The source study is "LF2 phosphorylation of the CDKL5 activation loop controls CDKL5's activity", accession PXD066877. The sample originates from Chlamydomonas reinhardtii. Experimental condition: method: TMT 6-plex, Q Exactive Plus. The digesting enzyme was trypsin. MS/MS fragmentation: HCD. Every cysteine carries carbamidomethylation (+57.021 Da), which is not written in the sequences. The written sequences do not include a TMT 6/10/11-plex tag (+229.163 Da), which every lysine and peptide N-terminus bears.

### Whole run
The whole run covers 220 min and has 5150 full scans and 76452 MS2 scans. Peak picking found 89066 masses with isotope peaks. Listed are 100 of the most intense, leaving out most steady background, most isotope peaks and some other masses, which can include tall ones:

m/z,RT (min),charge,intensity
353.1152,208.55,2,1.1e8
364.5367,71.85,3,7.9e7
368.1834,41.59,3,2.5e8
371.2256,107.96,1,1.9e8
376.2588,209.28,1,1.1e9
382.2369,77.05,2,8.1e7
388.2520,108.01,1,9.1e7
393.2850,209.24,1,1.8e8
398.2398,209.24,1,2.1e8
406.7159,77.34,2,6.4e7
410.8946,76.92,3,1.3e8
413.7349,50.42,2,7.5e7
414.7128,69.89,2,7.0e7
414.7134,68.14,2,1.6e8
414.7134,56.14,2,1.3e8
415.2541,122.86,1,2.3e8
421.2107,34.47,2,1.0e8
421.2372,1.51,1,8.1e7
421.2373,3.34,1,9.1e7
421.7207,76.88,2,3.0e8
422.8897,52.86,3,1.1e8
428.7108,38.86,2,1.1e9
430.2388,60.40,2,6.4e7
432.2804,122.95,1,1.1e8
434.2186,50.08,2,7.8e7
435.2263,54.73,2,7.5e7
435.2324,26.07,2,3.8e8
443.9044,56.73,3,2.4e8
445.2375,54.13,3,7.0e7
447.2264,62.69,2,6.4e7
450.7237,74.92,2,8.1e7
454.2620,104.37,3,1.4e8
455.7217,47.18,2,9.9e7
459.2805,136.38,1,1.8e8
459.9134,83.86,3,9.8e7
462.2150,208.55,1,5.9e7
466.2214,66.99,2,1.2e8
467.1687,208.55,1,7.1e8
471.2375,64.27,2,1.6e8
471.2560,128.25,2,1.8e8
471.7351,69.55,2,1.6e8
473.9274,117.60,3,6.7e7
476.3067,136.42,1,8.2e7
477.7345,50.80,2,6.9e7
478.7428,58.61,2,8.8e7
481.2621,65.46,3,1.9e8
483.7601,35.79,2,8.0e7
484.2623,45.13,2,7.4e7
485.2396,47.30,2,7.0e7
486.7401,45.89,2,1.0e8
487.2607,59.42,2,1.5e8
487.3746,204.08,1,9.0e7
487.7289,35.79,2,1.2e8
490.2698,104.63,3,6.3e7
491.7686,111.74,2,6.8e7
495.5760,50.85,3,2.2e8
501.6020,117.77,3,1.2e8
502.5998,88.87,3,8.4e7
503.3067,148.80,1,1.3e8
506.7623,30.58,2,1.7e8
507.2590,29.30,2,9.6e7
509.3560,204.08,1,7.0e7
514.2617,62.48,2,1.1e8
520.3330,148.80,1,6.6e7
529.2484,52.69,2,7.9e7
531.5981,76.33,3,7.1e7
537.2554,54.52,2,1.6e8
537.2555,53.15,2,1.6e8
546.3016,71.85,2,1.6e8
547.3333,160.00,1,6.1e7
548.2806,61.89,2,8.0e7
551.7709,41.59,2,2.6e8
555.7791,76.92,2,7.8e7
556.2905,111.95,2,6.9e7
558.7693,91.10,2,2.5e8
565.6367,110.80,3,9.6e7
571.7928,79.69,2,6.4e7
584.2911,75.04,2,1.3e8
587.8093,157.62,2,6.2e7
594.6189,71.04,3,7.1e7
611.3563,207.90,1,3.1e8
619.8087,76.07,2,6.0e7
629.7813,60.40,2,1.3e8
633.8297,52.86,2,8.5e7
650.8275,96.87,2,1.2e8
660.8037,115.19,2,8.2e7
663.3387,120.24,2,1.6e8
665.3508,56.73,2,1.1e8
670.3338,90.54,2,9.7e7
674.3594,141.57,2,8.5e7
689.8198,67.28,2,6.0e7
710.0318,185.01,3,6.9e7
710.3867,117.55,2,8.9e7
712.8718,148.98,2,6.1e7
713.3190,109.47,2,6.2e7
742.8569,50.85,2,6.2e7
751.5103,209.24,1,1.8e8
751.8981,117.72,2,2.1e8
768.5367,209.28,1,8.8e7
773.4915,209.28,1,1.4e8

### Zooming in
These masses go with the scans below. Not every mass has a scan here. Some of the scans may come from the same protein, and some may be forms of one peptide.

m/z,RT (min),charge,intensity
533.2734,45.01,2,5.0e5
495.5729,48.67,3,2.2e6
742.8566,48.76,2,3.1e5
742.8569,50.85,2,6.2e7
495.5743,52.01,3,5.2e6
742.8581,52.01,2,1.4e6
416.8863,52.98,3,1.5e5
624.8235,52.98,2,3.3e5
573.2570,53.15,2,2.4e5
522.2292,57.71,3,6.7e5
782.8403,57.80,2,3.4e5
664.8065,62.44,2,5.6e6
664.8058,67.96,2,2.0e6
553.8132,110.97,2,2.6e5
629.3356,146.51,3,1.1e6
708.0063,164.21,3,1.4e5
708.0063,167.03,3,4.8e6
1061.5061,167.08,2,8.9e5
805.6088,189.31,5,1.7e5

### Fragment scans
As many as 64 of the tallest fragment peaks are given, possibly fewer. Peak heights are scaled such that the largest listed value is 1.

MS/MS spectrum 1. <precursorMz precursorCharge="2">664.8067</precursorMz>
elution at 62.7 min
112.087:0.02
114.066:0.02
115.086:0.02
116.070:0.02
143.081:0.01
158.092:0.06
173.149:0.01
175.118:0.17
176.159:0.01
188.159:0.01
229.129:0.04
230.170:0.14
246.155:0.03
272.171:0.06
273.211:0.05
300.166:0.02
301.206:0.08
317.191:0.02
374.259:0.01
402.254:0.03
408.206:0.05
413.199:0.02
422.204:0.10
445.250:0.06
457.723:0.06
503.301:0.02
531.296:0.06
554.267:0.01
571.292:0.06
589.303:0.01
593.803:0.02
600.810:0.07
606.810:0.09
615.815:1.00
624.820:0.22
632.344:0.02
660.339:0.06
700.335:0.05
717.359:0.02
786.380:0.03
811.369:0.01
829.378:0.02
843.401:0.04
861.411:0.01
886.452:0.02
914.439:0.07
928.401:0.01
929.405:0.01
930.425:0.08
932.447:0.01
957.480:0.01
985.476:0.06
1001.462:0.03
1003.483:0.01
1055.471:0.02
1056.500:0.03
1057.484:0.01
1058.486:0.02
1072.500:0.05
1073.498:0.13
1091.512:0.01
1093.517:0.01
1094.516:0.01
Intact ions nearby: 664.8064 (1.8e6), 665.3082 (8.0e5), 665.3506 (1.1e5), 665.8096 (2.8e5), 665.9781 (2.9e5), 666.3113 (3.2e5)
Fragment assignments: y1 +R 175.12, y2 +A 246.16, y3 +A 317.19, y5 +GA 445.25, b1 +A 301.21, b2 +T 402.25, b3 +E 531.30, b4 +E 660.34, b5 +G 717.36, y1-NH3 158.09, y2-NH3 229.13, y3-NH3 300.17, y7-H3PO4 571.29, y8-H3PO4 700.34, y9-H3PO4 829.38, y10-H3PO4 930.43, b6-H3PO4 786.38, b7-H3PO4 843.40, b8-H3PO4 914.44, b9-H3PO4 985.48, a1 273.21, a2 374.26, a3 503.30, a4 632.34, prec-H3PO4(2+) 615.82, int AA-CO 115.09, int AA 143.08, imm(R-NH3) 112.09, intact tag 230.17
Leading candidate: ATEEGS(ph)GAAAR (99%)
From: Kinesin-like protein KLP1 (KLP1, P46870)

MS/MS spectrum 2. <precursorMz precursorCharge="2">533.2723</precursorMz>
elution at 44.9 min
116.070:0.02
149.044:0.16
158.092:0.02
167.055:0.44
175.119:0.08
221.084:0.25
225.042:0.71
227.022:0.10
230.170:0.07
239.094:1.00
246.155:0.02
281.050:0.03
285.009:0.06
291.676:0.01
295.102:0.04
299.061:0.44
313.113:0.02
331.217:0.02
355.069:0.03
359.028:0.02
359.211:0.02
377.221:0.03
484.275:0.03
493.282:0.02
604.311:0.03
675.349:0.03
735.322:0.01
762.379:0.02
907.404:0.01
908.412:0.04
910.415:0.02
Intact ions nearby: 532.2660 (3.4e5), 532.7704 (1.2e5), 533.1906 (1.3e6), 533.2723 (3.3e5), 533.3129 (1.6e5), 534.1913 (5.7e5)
Fragment assignments: y1 +R 175.12, y7 735.32, b1 +T 331.22, b4 +SDA 604.31, b5 +A 675.35, b6 +S 762.38, y1-NH3 158.09, intact tag 230.17
Leading candidate: TSDAASER (90%)
From: Kinesin-like protein KLP1 (KLP1, P46870)

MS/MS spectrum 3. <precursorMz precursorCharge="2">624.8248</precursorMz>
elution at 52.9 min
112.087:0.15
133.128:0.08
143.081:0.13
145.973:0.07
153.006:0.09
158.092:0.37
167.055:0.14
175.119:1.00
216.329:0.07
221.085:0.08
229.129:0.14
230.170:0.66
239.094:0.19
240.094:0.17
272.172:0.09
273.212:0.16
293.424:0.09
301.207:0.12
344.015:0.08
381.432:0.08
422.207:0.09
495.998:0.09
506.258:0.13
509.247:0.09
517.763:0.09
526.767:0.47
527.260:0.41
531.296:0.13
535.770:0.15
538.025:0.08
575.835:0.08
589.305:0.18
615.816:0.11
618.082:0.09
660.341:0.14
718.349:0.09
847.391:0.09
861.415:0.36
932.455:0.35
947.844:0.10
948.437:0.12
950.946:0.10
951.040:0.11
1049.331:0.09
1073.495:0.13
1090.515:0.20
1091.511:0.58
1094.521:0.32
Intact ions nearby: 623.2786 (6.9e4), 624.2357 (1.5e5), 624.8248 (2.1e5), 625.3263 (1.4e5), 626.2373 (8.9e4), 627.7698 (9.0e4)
Compared with scan 1, this peptide measures about 79.96 Da lighter. Shared peaks include that scan's b1, b3, b4 and y1.
Fragment assignments: y1 +R 175.12, y7 589.31, y8 +E 718.35, y9 +E 847.39, y10 +T 948.44, b1 +A 301.21, b3 +TE 531.30, b4 +E 660.34, b7 +GSG 861.42, b8 +A 932.46, y1-NH3 158.09, y2-NH3 229.13, a1 273.21, prec-H2O(2+) 615.82, imm(R-NH3) 112.09, intact tag 230.17
Leading candidate: ATEEGSGAAAR (99%)
From: Kinesin-like protein KLP1 (KLP1, P46870)

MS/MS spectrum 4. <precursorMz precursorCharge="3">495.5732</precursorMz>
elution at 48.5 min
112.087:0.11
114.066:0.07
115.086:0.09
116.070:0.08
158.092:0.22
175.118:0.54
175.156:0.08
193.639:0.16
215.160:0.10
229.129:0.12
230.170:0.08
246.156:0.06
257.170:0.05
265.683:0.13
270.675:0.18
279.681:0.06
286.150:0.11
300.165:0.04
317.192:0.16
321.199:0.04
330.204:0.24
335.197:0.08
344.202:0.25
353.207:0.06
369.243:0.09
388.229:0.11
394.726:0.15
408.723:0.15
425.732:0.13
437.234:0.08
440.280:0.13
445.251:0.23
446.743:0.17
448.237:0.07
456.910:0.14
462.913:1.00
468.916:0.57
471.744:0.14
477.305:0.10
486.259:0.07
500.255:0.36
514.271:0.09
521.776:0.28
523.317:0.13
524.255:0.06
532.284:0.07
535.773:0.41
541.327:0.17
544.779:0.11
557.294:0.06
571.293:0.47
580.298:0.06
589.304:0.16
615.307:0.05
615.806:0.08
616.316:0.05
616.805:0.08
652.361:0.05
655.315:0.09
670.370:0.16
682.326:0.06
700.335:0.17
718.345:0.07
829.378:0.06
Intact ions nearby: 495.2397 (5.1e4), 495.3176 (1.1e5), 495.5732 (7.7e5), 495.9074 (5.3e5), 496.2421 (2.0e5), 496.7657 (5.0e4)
Compared with scan 1, this peptide measures about 156.10 Da heavier. Recurring here: that scan's y1, y2, y3 and y5.
Fragment assignments: y1 +R 175.12, y2 +A 246.16, y3 +A 317.19, y4 +A 388.23, y5 +G 445.25, b1(2+) +R 193.64, b3(2+) +AT 279.68, b4(2+) +E 344.20, b5(2+) +E 408.72, b6(2+) +G 437.23, y1-NH3 158.09, y2-NH3 229.13, y3-NH3 300.17, y6-H3PO4 514.27, y7-H3PO4 571.29, y7-H3PO4(2+) 286.15, y8-H3PO4 700.34, y9-H3PO4 829.38, b2-NH3 440.28, b3-NH3 541.33, b3-H2O(2+) 270.68, b4-NH3 670.37, b4-H2O(2+) 335.20, b7-H3PO4(2+) 471.74, b8-H3PO4(2+) 500.26, b9-H3PO4(2+) 535.77, prec-H3PO4(3+) 462.91, imm(R-NH3) 112.09, intact tag 230.17
Leading candidate: RATEEGS(ph)GAAAR (99%)
From: Kinesin-like protein KLP1 (KLP1, P46870)

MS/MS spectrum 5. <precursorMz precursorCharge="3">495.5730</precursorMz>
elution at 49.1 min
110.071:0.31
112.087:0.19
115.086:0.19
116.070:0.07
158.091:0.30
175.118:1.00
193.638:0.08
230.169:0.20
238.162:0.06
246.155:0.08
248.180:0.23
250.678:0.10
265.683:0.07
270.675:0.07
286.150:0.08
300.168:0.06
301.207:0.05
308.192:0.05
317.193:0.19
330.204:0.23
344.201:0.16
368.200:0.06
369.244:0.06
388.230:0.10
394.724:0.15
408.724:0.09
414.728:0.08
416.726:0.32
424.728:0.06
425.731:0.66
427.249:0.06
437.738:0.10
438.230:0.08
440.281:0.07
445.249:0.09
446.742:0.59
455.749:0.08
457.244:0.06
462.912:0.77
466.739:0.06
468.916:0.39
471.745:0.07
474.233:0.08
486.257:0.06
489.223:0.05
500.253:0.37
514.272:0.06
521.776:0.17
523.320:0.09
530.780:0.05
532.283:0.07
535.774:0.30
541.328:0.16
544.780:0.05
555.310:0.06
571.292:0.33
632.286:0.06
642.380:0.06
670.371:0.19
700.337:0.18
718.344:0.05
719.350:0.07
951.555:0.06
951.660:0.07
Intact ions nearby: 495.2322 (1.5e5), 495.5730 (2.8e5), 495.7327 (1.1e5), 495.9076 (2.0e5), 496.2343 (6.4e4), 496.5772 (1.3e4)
Same precursor as scan 4. Recurring here: that scan's b1(2+), b4(2+), b5(2+), y1, y2, y3, y4 and y5.
Fragment assignments: y1 +R 175.12, y2 +A 246.16, y3 +A 317.19, y4 +A 388.23, y5 +G 445.25, b1(2+) +R 193.64, b4(2+) +ATE 344.20, b5(2+) +E 408.72, y1-NH3 158.09, y3-NH3 300.17, y6-H3PO4 514.27, y7-H3PO4 571.29, y7-H3PO4(2+) 286.15, y8-H3PO4 700.34, b2-NH3 440.28, b3-NH3 541.33, b3-H2O(2+) 270.68, b4-NH3 670.37, b7-H3PO4(2+) 471.75, b8-H3PO4(2+) 500.25, b9-H3PO4(2+) 535.77, prec-H3PO4(3+) 462.91, imm(R-NH3) 112.09, intact tag 230.17
Leading candidate: RATEEGS(ph)GAAAR (99%)
From: Kinesin-like protein KLP1 (KLP1, P46870)

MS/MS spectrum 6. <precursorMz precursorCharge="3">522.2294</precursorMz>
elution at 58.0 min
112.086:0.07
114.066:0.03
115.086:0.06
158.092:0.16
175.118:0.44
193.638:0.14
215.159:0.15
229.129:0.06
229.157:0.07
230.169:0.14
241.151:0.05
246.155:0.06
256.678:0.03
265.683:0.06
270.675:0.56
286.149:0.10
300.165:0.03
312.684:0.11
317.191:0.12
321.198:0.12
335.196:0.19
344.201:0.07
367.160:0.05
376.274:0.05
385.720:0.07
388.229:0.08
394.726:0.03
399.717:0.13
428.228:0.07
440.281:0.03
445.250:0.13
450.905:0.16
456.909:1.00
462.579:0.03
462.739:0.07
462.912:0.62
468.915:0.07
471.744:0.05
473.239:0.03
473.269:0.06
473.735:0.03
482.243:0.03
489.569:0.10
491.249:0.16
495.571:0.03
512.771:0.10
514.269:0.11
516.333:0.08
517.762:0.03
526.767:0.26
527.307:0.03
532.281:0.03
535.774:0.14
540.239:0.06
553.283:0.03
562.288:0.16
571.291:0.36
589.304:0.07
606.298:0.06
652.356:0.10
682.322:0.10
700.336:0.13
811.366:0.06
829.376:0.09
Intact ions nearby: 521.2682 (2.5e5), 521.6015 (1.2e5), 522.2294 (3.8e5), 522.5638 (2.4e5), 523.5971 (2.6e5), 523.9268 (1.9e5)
Relative to scan 4, the neutral mass is about 79.97 Da heavier. Shared peaks include scan 4's b1(2+), y1, y2, y3, y4 and y5.
Fragment assignments: y1 +R 175.12, y2 +A 246.16, y3 +A 317.19, y4 +A 388.23, y5 +G 445.25, b1(2+) +R 193.64, b2(2+) +A 229.16, y1-NH3 158.09, y2-NH3 229.13, y3-NH3 300.17, y5-NH3 428.23, y6-H3PO4 514.27, y7-H3PO4 571.29, y7-H3PO4(2+) 286.15, y8-H3PO4 700.34, y9-H3PO4 829.38, b2-NH3 440.28, b3-H3PO4(2+) 270.68, b4-H3PO4(2+) 335.20, b5-H3PO4(2+) 399.72, b8-H3PO4(2+) 540.24, prec-H3PO4(3+) 489.57, imm(R-NH3) 112.09, intact tag 230.17
Leading candidate: RAT(ph)EEGS(ph)GAAAR (99%)
From: Kinesin-like protein KLP1 (KLP1, P46870)

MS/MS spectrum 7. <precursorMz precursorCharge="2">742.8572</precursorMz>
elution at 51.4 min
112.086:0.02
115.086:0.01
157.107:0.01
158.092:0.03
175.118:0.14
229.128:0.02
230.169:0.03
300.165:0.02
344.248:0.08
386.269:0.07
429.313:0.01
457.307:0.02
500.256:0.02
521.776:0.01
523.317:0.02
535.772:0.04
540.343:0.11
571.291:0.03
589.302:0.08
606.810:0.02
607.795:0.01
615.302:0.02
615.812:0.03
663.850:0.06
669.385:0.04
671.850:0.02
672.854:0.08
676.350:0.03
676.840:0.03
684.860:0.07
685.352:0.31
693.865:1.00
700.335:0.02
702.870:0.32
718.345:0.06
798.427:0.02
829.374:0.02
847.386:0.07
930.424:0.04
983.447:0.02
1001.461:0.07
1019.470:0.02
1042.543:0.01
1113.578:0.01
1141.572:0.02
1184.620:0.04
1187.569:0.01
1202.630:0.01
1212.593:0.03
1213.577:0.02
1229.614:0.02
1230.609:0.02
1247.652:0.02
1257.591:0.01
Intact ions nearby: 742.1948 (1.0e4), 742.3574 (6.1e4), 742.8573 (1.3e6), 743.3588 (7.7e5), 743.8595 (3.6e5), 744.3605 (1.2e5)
Compared with scan 3, this peptide measures about 236.06 Da heavier. The peaks in common include that scan's y1, y7, y8 and y9.
Fragment assignments: y1 +R 175.12, y7 589.30, y8 +E 718.35, y9 +E 847.39, b1 +R 386.27, b2 +A 457.31, y1-H2O 157.11, y1-NH3 158.09, y2-NH3 229.13, y3-NH3 300.17, y7-H2O 571.29, y8-H2O 700.34, y9-H2O 829.37, y10-H3PO4 930.42, y11-H3PO4 1001.46, b3-H3PO4 540.34, b4-H3PO4 669.39, b5-H3PO4 798.43, b8-H3PO4(2+) 500.26, b9-H3PO4(2+) 535.77, b10-H3PO4 1141.57, b11-H3PO4(2+) 606.81, a2 429.31, prec-H3PO4(2+) 693.87, imm(R-NH3) 112.09, intact tag 230.17
Leading candidate: RAT(ph)EEGSGAAAR (99%)
From: Kinesin-like protein KLP1 (KLP1, P46870)

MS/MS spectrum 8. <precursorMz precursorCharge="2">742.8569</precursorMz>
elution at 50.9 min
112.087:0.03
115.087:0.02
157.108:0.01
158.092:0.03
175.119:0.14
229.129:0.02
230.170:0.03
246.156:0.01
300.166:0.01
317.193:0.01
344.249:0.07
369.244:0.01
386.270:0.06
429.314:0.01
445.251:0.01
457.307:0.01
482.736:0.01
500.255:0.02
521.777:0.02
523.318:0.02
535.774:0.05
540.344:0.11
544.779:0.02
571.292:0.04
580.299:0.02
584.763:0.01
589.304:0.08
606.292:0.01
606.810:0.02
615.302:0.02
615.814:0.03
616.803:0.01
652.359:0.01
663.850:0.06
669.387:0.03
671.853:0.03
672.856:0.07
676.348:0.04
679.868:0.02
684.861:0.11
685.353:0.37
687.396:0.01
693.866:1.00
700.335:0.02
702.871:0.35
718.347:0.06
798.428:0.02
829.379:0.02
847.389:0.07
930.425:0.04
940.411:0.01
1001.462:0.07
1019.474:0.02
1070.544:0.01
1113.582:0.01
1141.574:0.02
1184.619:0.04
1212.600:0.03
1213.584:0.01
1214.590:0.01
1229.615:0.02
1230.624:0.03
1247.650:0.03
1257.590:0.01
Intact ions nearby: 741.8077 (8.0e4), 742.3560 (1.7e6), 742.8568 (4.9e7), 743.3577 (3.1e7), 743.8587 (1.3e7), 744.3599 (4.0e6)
The same precursor as scan 7. Recurring here: that scan's b1, b2, y1, y7, y8 and y9.
Fragment assignments: y1 +R 175.12, y2 +A 246.16, y3 +A 317.19, y5 +GA 445.25, y7 +GS 589.30, y8 +E 718.35, y9 +E 847.39, b1 +R 386.27, b2 +A 457.31, b9(2+) 584.76, y1-H2O 157.11, y1-NH3 158.09, y2-NH3 229.13, y3-NH3 300.17, y7-H2O 571.29, y8-H2O 700.34, y9-H2O 829.38, y10-H3PO4 930.43, y11-H3PO4 1001.46, b3-H3PO4 540.34, b4-H3PO4 669.39, b5-H3PO4 798.43, b8-H3PO4(2+) 500.26, b9-H3PO4 1070.54, b9-H3PO4(2+) 535.77, b10-H3PO4 1141.57, b11-H3PO4(2+) 606.81, a2 429.31, prec-H3PO4(2+) 693.87, imm(R-NH3) 112.09, intact tag 230.17
Leading candidate: RAT(ph)EEGSGAAAR (99%)
From: Kinesin-like protein KLP1 (KLP1, P46870)

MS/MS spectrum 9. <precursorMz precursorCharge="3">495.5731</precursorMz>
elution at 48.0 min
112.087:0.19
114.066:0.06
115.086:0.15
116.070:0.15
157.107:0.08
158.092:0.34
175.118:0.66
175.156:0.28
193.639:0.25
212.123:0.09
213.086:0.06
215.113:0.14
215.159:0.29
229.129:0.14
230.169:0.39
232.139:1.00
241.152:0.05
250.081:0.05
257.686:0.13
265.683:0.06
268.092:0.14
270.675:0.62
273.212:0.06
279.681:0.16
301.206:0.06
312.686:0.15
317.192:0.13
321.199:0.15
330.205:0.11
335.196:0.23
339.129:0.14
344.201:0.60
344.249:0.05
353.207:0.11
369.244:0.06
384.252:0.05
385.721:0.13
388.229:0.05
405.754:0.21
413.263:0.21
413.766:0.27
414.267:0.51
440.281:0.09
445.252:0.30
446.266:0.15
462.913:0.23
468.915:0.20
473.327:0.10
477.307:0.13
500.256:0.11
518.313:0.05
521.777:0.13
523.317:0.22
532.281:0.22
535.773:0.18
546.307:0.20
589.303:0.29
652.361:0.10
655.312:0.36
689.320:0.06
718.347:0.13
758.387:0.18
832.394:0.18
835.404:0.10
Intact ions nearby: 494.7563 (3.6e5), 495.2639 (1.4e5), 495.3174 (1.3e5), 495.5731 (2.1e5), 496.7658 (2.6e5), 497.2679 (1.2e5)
Same precursor as scan 4. A modification may sit on another residue here, which would move the fragments between the two sites. The peaks in common include scan 4's b1(2+), y1, y3, y4 and y5.
Fragment assignments: y1 +R 175.12, y3 +AA 317.19, y4 +A 388.23, y5 +G 445.25, y6 +S 532.28, y7 +G 589.30, y8 +E 718.35, b1(2+) +R 193.64, y1-H2O 157.11, y1-NH3 158.09, y2-NH3 229.13, b2-NH3 440.28, b3-H3PO4(2+) 270.68, b4-H3PO4(2+) 335.20, b8-H3PO4(2+) 500.26, b9-H3PO4(2+) 535.77, prec-H3PO4(3+) 462.91, imm(R-NH3) 112.09, intact tag 230.17
Leading candidate: RAT(ph)EEGSGAAAR (99%)
From: Kinesin-like protein KLP1 (KLP1, P46870)

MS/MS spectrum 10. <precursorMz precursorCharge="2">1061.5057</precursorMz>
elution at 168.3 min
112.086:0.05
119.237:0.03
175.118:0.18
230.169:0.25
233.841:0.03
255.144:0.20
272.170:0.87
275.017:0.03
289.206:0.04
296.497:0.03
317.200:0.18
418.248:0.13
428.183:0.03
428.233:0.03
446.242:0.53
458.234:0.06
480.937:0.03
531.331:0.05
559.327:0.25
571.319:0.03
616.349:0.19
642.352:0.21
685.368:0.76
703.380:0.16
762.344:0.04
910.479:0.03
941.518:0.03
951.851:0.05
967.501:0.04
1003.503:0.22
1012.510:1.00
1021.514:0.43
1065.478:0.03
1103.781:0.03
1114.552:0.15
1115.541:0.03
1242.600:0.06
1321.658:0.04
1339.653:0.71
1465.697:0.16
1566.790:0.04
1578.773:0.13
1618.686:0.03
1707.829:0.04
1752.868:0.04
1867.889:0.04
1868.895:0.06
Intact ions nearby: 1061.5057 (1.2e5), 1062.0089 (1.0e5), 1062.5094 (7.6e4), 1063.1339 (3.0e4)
Fragment assignments: y1 +R 175.12, y2 +P 272.17, y4 +GE 458.23, y5 +L 571.32, y6 +A 642.35, y12 1114.55, y14 +GA 1242.60, y15 +P 1339.65, b1 +S 317.20, b2 +E 446.24, b3 +L 559.33, b4 +G 616.35, b9 1065.48, y2-NH3 255.14, y17-H3PO4 1465.70, y18-H3PO4 1578.77, y19-H3PO4 1707.83, b2-H2O 428.23, b5-H3PO4 685.37, b8-H3PO4 910.48, b9-H3PO4 967.50, b16-H3PO4 1566.79, b18-H3PO4 1752.87, a1 289.21, a2 418.25, a3 531.33, prec-H3PO4(2+) 1012.51, imm(R-NH3) 112.09, intact tag 230.17
Leading candidate: SELGS(ph)PGAGASGAEALGEPR (99%)
From: Kinesin-like protein KLP1 (KLP1, P46870)

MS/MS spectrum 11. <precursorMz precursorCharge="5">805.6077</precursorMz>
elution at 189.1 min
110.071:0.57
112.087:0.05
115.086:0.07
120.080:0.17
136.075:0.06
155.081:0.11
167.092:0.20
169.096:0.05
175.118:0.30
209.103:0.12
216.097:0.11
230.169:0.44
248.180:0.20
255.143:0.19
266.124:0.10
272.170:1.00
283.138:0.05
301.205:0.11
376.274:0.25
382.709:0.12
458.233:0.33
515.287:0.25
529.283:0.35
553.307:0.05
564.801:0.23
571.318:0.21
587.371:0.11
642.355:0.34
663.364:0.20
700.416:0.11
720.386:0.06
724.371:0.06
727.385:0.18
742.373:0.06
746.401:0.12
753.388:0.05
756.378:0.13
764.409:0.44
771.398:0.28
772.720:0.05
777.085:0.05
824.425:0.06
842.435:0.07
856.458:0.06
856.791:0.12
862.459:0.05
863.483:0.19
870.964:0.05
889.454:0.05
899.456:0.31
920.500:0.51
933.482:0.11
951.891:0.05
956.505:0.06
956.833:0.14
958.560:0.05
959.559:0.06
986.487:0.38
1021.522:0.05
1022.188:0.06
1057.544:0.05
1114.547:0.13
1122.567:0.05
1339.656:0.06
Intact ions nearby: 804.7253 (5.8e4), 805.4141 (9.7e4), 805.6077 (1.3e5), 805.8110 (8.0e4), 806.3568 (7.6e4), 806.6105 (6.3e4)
Fragment assignments: y1 +R 175.12, y2 +P 272.17, y4 +GE 458.23, y5 +L 571.32, y6 +A 642.36, y7 +E 771.40, y8 +A 842.44, y9 +G 899.46, y10 +S 986.49, y12 +GA 1114.55, y15 +PGA 1339.66, b1 +A 301.21, b5 663.36, b6 +T 764.41, b7 +V 863.48, b8 +G 920.50, b9(2+) +H 529.28, b10(2+) +A 564.80, b13(2+) +PLD 727.39, y2-NH3 255.14, y5-H2O 553.31, y7-H2O 753.39, y8-H2O 824.43, y24-H3PO4(2+) 1122.57, b6-H2O 746.40, int PG 155.08, int AP 169.10, int HA 209.10, int TGG 216.10, int GHA 266.12, int PGAG 283.14, imm(H) 110.07, imm(R-NH3) 112.09, imm(F) 120.08, intact tag 230.17
Leading candidate: ATGGFTVGHAPLDARPPVRSELGS(ph)PGAGASGAEALGEPR isolated at M+2 (80%) or ATGGFTVGHAPLDARPPVRS(ph)ELGSPGAGASGAEALGEPR isolated at M+2 (15%)
These differ only in where the modification sits.
From: Kinesin-like protein KLP1 (KLP1, P46870)

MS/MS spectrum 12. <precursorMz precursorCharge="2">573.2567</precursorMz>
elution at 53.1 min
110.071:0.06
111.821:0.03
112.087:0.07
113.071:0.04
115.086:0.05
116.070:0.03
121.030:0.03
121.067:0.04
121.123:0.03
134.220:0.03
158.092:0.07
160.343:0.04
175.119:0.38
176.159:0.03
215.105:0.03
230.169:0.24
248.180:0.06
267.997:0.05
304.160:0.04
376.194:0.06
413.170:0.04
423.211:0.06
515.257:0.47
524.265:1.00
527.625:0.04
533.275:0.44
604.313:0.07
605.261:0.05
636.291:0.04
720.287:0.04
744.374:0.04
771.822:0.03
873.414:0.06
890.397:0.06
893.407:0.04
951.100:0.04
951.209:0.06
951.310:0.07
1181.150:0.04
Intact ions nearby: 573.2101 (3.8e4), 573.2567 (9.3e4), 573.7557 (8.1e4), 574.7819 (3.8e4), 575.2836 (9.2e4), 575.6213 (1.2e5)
Fragment assignments: y1 +R 175.12, y2 +E 304.16, b3 +TSD 533.28, b4 +A 604.31, y1-NH3 158.09, b3-H2O 515.26, b6-H3PO4 744.37, b7-H3PO4 873.41, prec-H3PO4(2+) 524.27, imm(R-NH3) 112.09, intact tag 230.17
Leading candidate: TSDAAS(ph)ER (60%)
From: Kinesin-like protein KLP1 (KLP1, P46870), if the peptide is right

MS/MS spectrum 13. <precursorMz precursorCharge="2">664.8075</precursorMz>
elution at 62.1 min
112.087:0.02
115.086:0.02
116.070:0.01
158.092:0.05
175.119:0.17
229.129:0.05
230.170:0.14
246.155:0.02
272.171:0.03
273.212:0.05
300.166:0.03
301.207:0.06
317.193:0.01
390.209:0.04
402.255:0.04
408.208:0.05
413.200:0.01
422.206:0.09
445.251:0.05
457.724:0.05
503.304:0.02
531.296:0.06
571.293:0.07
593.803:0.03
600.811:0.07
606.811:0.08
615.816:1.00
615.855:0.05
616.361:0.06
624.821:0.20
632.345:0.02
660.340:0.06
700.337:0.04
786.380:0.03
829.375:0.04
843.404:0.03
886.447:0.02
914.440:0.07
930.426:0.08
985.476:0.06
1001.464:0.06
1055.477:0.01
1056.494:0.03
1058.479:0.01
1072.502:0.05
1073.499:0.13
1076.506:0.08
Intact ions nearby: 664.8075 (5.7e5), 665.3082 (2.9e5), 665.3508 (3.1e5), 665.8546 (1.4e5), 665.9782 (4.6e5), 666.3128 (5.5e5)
Same precursor as scan 1. Recurring here: scan 1's b1, b2, b3, b4, y1, y2, y3 and y5.
Fragment assignments: y1 +R 175.12, y2 +A 246.16, y3 +A 317.19, y5 +GA 445.25, b1 +A 301.21, b2 +T 402.26, b3 +E 531.30, b4 +E 660.34, y1-NH3 158.09, y2-NH3 229.13, y3-NH3 300.17, y7-H3PO4 571.29, y8-H3PO4 700.34, y9-H3PO4 829.38, y10-H3PO4 930.43, b6-H3PO4 786.38, b7-H3PO4 843.40, b8-H3PO4 914.44, b9-H3PO4 985.48, a1 273.21, a3 503.30, a4 632.35, prec-H3PO4(2+) 615.82, imm(R-NH3) 112.09, intact tag 230.17
Leading candidate: ATEEGS(ph)GAAAR (99%)
From: Kinesin-like protein KLP1 (KLP1, P46870)

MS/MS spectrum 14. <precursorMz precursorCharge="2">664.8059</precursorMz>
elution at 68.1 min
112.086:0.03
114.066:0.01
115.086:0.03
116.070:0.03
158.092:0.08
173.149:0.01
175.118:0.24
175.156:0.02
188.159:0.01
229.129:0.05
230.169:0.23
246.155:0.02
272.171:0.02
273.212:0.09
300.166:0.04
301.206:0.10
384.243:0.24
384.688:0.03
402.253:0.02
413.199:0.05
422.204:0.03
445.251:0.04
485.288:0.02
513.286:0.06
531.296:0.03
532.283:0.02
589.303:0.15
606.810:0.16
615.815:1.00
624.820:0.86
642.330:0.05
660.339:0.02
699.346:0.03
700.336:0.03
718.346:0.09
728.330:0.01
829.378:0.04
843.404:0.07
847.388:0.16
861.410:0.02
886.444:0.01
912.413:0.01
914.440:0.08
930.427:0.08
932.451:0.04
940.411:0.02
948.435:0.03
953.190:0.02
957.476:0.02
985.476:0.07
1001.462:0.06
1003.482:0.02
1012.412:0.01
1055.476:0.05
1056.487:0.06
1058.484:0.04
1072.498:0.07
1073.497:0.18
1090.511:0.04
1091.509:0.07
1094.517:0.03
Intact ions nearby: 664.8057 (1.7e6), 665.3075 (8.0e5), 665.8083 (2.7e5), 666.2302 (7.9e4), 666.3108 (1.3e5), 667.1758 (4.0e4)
Same precursor as scan 1, but 5 min later. A modification may sit on another residue here, which would move the fragments between the two sites. Recurring here: scan 1's b1, y1, y2 and y5.
Fragment assignments: y1 +R 175.12, y2 +A 246.16, y5 +GAA 445.25, y6 +S 532.28, y7 +G 589.30, y8 +E 718.35, y9 +E 847.39, b1 +A 301.21, b8 1012.41, y1-NH3 158.09, y2-NH3 229.13, y3-NH3 300.17, y8-H2O 700.34, y9-H2O 829.38, y10-H3PO4 930.43, b2-H3PO4 384.24, b3-H3PO4 513.29, b4-H3PO4 642.33, b5-H3PO4 699.35, b7-H3PO4 843.40, b8-H3PO4 914.44, b9-H3PO4 985.48, a1 273.21, prec-H3PO4(2+) 615.82, imm(R-NH3) 112.09, intact tag 230.17
Leading candidate: AT(ph)EEGSGAAAR (99%)
From: Kinesin-like protein KLP1 (KLP1, P46870)

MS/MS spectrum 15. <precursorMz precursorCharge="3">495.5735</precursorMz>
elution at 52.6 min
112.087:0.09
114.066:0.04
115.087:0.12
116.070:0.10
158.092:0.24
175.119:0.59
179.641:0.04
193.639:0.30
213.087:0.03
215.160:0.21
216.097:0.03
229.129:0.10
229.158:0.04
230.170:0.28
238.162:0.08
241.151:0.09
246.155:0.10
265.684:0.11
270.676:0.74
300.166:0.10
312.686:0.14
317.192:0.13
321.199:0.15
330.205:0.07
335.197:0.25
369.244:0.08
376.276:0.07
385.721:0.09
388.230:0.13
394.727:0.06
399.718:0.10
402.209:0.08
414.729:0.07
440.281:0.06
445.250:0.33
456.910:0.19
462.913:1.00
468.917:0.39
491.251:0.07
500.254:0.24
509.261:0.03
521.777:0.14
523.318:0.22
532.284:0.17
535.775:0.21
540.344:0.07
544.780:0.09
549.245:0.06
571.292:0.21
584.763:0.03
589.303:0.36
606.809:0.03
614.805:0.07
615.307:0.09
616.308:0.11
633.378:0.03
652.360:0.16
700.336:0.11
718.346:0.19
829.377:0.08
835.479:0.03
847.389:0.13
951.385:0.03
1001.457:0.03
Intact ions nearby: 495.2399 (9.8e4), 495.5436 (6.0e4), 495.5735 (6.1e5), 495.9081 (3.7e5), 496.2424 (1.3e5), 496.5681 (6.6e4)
The same neutral mass as scan 8, in a different charge state, but 2 min later. Recurring here: scan 8's b9(2+), y1, y2, y3, y5, y7, y8 and y9.
Fragment assignments: y1 +R 175.12, y2 +A 246.16, y3 +A 317.19, y4 +A 388.23, y5 +G 445.25, y6 +S 532.28, y7 +G 589.30, y8 +E 718.35, y9 +E 847.39, b1(2+) +R 193.64, b2(2+) +A 229.16, b8(2+) 549.25, b9(2+) +A 584.76, y1-NH3 158.09, y2-NH3 229.13, y3-NH3 300.17, y7-H2O 571.29, y8-H2O 700.34, y9-H2O 829.38, y11-H3PO4 1001.46, b2-NH3 440.28, b3-H3PO4 540.34, b3-H3PO4(2+) 270.68, b4-H3PO4(2+) 335.20, b5-H3PO4(2+) 399.72, b8-H3PO4(2+) 500.25, b9-H3PO4(2+) 535.78, b11-H3PO4(2+) 606.81, prec-H3PO4(3+) 462.91, int SGA 216.10, imm(R-NH3) 112.09, intact tag 230.17
Leading candidate: RAT(ph)EEGSGAAAR (99%)
From: Kinesin-like protein KLP1 (KLP1, P46870)

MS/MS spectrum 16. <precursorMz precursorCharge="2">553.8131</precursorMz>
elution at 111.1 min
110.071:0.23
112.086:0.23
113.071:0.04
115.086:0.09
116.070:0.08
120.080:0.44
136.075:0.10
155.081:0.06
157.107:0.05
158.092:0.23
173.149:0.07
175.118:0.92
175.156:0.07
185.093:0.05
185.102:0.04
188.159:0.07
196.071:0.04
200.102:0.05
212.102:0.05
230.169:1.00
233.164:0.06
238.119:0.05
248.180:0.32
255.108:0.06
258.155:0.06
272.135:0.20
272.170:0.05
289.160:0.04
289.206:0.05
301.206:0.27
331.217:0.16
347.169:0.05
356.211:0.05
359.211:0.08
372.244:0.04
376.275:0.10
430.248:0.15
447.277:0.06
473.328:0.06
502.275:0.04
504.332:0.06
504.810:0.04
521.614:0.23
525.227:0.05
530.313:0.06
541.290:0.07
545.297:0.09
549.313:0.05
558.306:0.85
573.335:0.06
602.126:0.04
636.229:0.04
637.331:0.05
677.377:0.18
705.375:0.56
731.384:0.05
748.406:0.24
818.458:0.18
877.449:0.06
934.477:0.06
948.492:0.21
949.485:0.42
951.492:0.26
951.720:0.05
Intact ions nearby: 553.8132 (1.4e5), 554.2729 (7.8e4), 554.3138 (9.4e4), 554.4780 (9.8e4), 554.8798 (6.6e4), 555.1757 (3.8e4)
Fragment assignments: y1 +R 175.12, y2 +N 289.16, y4 +FI 549.31, y5 +Q 677.38, y6 +A 748.41, b1 +E 359.21, b2 +A 430.25, b3 +Q 558.31, b4 +F 705.38, b5 +I 818.46, y1-H2O 157.11, y1-NH3 158.09, y2-NH3 272.14, y6-NH3 731.38, a1 331.22, a3 530.31, prec-NH3(2+) 545.30, int AQ 200.10, int AQF 347.17, imm(R-NH3) 112.09, imm(F) 120.08, intact tag 230.17
Leading candidate: EAQFINR (99%)
From: Kinesin-like protein KLP1 (KLP1, P46870)

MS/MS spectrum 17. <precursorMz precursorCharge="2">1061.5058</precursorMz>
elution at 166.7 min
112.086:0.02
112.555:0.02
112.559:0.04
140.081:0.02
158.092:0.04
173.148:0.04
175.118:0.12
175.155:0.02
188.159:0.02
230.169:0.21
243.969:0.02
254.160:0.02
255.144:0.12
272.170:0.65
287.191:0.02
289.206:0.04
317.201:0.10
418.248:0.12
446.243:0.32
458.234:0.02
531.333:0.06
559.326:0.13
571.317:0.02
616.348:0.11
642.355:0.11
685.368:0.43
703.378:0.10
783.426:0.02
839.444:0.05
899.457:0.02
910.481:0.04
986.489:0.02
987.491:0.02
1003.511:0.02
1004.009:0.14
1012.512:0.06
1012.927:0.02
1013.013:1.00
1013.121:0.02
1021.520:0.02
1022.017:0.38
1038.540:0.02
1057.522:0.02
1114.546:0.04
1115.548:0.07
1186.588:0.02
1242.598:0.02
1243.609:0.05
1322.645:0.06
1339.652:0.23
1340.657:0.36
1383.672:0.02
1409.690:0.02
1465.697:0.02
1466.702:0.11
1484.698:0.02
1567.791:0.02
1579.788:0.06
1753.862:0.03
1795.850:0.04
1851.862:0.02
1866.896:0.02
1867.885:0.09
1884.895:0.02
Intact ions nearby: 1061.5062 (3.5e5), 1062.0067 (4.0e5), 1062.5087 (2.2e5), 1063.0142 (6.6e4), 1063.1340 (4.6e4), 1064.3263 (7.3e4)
Same precursor as scan 10, but 2 min earlier. The peaks in common include scan 10's y1, y2, y4, y5, y6, y12, y14 and y15.
Fragment assignments: y1 +R 175.12, y2 +P 272.17, y4 +GE 458.23, y5 +L 571.32, y6 +A 642.36, y9 +GAE 899.46, y10 +S 986.49, y11 +A 1057.52, y12 +G 1114.55, y14 +GA 1242.60, y15 +P 1339.65, b1 +S 317.20, b2 +E 446.24, b3 +L 559.33, b4 +G 616.35, y1-NH3 158.09, y2-H2O 254.16, y2-NH3 255.14, y17-H3PO4 1465.70, b5-H3PO4 685.37, b7-H3PO4 839.44, b8-H3PO4 910.48, b10-H3PO4 1038.54, a1 289.21, a2 418.25, a3 531.33, prec-H3PO4(2+) 1012.51, imm(R-NH3) 112.09, intact tag 230.17, y10+i 987.49, y15+i 1340.66
Leading candidate: SELGS(ph)PGAGASGAEALGEPR (99%)
From: Kinesin-like protein KLP1 (KLP1, P46870)

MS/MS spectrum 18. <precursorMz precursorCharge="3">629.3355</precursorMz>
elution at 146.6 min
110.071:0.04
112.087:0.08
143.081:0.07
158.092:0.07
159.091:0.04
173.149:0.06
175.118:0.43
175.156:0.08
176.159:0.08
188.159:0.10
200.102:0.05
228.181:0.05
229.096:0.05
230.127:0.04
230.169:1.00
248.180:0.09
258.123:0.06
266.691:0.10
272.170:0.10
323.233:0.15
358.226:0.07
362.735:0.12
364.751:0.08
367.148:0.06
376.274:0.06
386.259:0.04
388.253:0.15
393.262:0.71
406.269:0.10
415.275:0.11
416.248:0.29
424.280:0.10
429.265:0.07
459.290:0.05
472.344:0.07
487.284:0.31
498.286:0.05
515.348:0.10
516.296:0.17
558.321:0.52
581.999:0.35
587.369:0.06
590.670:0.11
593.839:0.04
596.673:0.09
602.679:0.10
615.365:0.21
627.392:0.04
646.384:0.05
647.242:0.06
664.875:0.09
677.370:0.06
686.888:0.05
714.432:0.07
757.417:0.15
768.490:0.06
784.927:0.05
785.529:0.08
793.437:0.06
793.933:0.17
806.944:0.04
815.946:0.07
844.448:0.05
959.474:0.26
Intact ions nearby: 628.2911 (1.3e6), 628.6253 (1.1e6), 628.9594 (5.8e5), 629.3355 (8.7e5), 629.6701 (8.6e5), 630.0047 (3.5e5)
Fragment assignments: y1 +R 175.12, y2(2+) +K 266.69, y3(2+) +L 323.23, b1 +W 416.25, b2 +A 487.28, b3 +A 558.32, b5 +AQ 757.42, b6 +S 844.45, b7 +D 959.47, y1-NH3 158.09, y2-NH3 515.35, y4-H3PO4(2+) 364.75, y5-H3PO4(2+) 415.28, y11-H3PO4(2+) 686.89, a1 388.25, a2 459.29, prec-H3PO4(3+) 596.67, imm(R-NH3) 112.09, imm(W) 159.09, intact tag 230.17
Leading candidate: WAAAQSDTT(ph)LKR (75%) or WAAAQSDT(ph)TLKR (20%)
These differ only in where the modification sits.
From: Kinesin-like protein KLP1 (KLP1, P46870)

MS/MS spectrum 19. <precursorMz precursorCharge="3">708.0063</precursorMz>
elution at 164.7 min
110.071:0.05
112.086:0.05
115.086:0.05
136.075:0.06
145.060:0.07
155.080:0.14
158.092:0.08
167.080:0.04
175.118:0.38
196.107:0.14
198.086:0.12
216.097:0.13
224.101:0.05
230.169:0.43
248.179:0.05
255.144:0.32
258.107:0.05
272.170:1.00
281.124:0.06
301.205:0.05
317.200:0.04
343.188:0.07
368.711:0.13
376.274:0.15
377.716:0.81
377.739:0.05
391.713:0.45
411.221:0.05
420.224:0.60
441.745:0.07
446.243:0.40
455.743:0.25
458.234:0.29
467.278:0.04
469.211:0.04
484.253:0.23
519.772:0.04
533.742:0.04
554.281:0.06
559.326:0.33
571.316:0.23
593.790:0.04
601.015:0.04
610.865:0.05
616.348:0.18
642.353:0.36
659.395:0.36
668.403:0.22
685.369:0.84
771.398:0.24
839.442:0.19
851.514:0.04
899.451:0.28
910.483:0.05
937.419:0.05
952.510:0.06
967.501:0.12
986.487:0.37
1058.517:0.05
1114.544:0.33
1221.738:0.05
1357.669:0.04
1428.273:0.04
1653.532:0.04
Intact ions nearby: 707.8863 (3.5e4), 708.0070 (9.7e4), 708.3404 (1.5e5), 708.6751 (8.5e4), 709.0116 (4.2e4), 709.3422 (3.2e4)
Same neutral mass as scan 17, at another charge, but 2 min earlier. The peaks in common include scan 17's y1, y2, y4, y5, y6, y9, y10 and y12.
Fragment assignments: y1 +R 175.12, y2 +P 272.17, y4 +GE 458.23, y5 +L 571.32, y6 +A 642.35, y7 +E 771.40, y9 +GA 899.45, y10 +S 986.49, y12 +GA 1114.54, b1 +S 317.20, b2 +E 446.24, b3 +L 559.33, b4 +G 616.35, b7 +S(ph)PG 937.42, y1-NH3 158.09, y2-NH3 255.14, b5-H3PO4 685.37, b7-H3PO4 839.44, b8-H3PO4 910.48, b9-H3PO4 967.50, int SG 145.06, int PG 155.08, int GAS-H2O 198.09, int GAS 216.10, int GAE 258.11, imm(R-NH3) 112.09, intact tag 230.17
Leading candidate: SELGS(ph)PGAGASGAEALGEPR (99%)
From: Kinesin-like protein KLP1 (KLP1, P46870)

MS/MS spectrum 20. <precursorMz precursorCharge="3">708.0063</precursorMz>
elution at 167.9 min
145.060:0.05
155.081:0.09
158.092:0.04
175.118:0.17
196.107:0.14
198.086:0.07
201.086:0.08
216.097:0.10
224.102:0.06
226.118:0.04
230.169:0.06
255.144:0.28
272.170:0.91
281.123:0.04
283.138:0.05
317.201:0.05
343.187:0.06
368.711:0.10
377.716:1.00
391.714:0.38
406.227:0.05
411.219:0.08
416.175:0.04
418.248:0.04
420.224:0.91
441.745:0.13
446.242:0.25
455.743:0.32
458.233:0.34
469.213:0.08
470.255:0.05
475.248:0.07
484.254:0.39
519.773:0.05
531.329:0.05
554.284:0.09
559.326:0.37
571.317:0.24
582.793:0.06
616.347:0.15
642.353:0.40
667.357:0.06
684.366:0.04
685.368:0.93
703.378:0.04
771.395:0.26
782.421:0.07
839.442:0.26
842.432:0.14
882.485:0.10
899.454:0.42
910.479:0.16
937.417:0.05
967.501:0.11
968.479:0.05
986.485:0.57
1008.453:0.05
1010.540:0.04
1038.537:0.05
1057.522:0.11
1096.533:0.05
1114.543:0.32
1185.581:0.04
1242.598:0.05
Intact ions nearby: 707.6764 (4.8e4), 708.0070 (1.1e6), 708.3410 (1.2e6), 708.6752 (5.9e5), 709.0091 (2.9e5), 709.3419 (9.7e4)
Same precursor as scan 19, but 3 min later. Shared peaks include that scan's y2, y4, y5, y6, y7, y9, y10 and y12.
Fragment assignments: y1 +R 175.12, y2 +P 272.17, y4 +GE 458.23, y5 +L 571.32, y6 +A 642.35, y7 +E 771.40, y8 +A 842.43, y9 +G 899.45, y10 +S 986.49, y11 +A 1057.52, y12 +G 1114.54, y13 +A 1185.58, y14 +G 1242.60, b1 +S 317.20, b2 +E 446.24, b3 +L 559.33, b4 +G 616.35, b7 +S(ph)PG 937.42, b8 +A 1008.45, y1-NH3 158.09, y2-NH3 255.14, y10-H2O 968.48, y12-H2O 1096.53, b5-H3PO4 685.37, b6-H3PO4 782.42, b7-H3PO4 839.44, b8-H3PO4 910.48, b9-H3PO4 967.50, b10-H3PO4 1038.54, a2 418.25, a3 531.33, int SG 145.06, int PG 155.08, int GAS-H2O 198.09, int AE 201.09, int GAS 216.10, int PGA 226.12, int PGAG 283.14, intact tag 230.17
Leading candidate: SELGS(ph)PGAGASGAEALGEPR (99%)
From: Kinesin-like protein KLP1 (KLP1, P46870)

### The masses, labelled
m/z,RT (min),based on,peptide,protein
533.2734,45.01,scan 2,TSDAASER,KLP1
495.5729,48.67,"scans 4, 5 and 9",RAT(ph)EEGSGAAAR,KLP1
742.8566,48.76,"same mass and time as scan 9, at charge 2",RAT(ph)EEGSGAAAR,KLP1
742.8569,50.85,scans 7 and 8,RAT(ph)EEGSGAAAR,KLP1
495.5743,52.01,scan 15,RAT(ph)EEGSGAAAR,KLP1
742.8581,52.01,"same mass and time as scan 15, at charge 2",RAT(ph)EEGSGAAAR,KLP1
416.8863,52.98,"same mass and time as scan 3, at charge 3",ATEEGSGAAAR,KLP1
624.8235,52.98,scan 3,ATEEGSGAAAR,KLP1
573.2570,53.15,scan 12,TSDAAS(ph)ER (uncertain),"KLP1, if the peptide is right"
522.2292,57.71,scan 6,RAT(ph)EEGS(ph)GAAAR,KLP1
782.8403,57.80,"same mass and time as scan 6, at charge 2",RAT(ph)EEGS(ph)GAAAR,KLP1
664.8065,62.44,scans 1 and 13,ATEEGS(ph)GAAAR,KLP1
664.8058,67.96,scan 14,AT(ph)EEGSGAAAR,KLP1
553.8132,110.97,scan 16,EAQFINR,KLP1
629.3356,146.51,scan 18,WAAAQSDTT(ph)LKR (site uncertain),KLP1
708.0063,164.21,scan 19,SELGS(ph)PGAGASGAEALGEPR,KLP1
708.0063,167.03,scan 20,SELGS(ph)PGAGASGAEALGEPR,KLP1
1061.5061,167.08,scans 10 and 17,SELGS(ph)PGAGASGAEALGEPR,KLP1
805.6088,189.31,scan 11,ATGGFTVGHAPLDARPPVRSELGS(ph)PGAGASGAEALGEPR isolated at M+2 (site uncertain),KLP1

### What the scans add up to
- Scans 1, 2, 3, 4, 5, 6, 7, 8, 9, 10, 11, 13, 14, 15, 16, 17, 18, 19 and 20: 7 peptides of Kinesin-like protein KLP1 (KLP1, P46870). These scans cover residues 224-231, 260-266, 442-453, 470-508 and 677-688 of its 776 residues. Scan 12 may belong here too.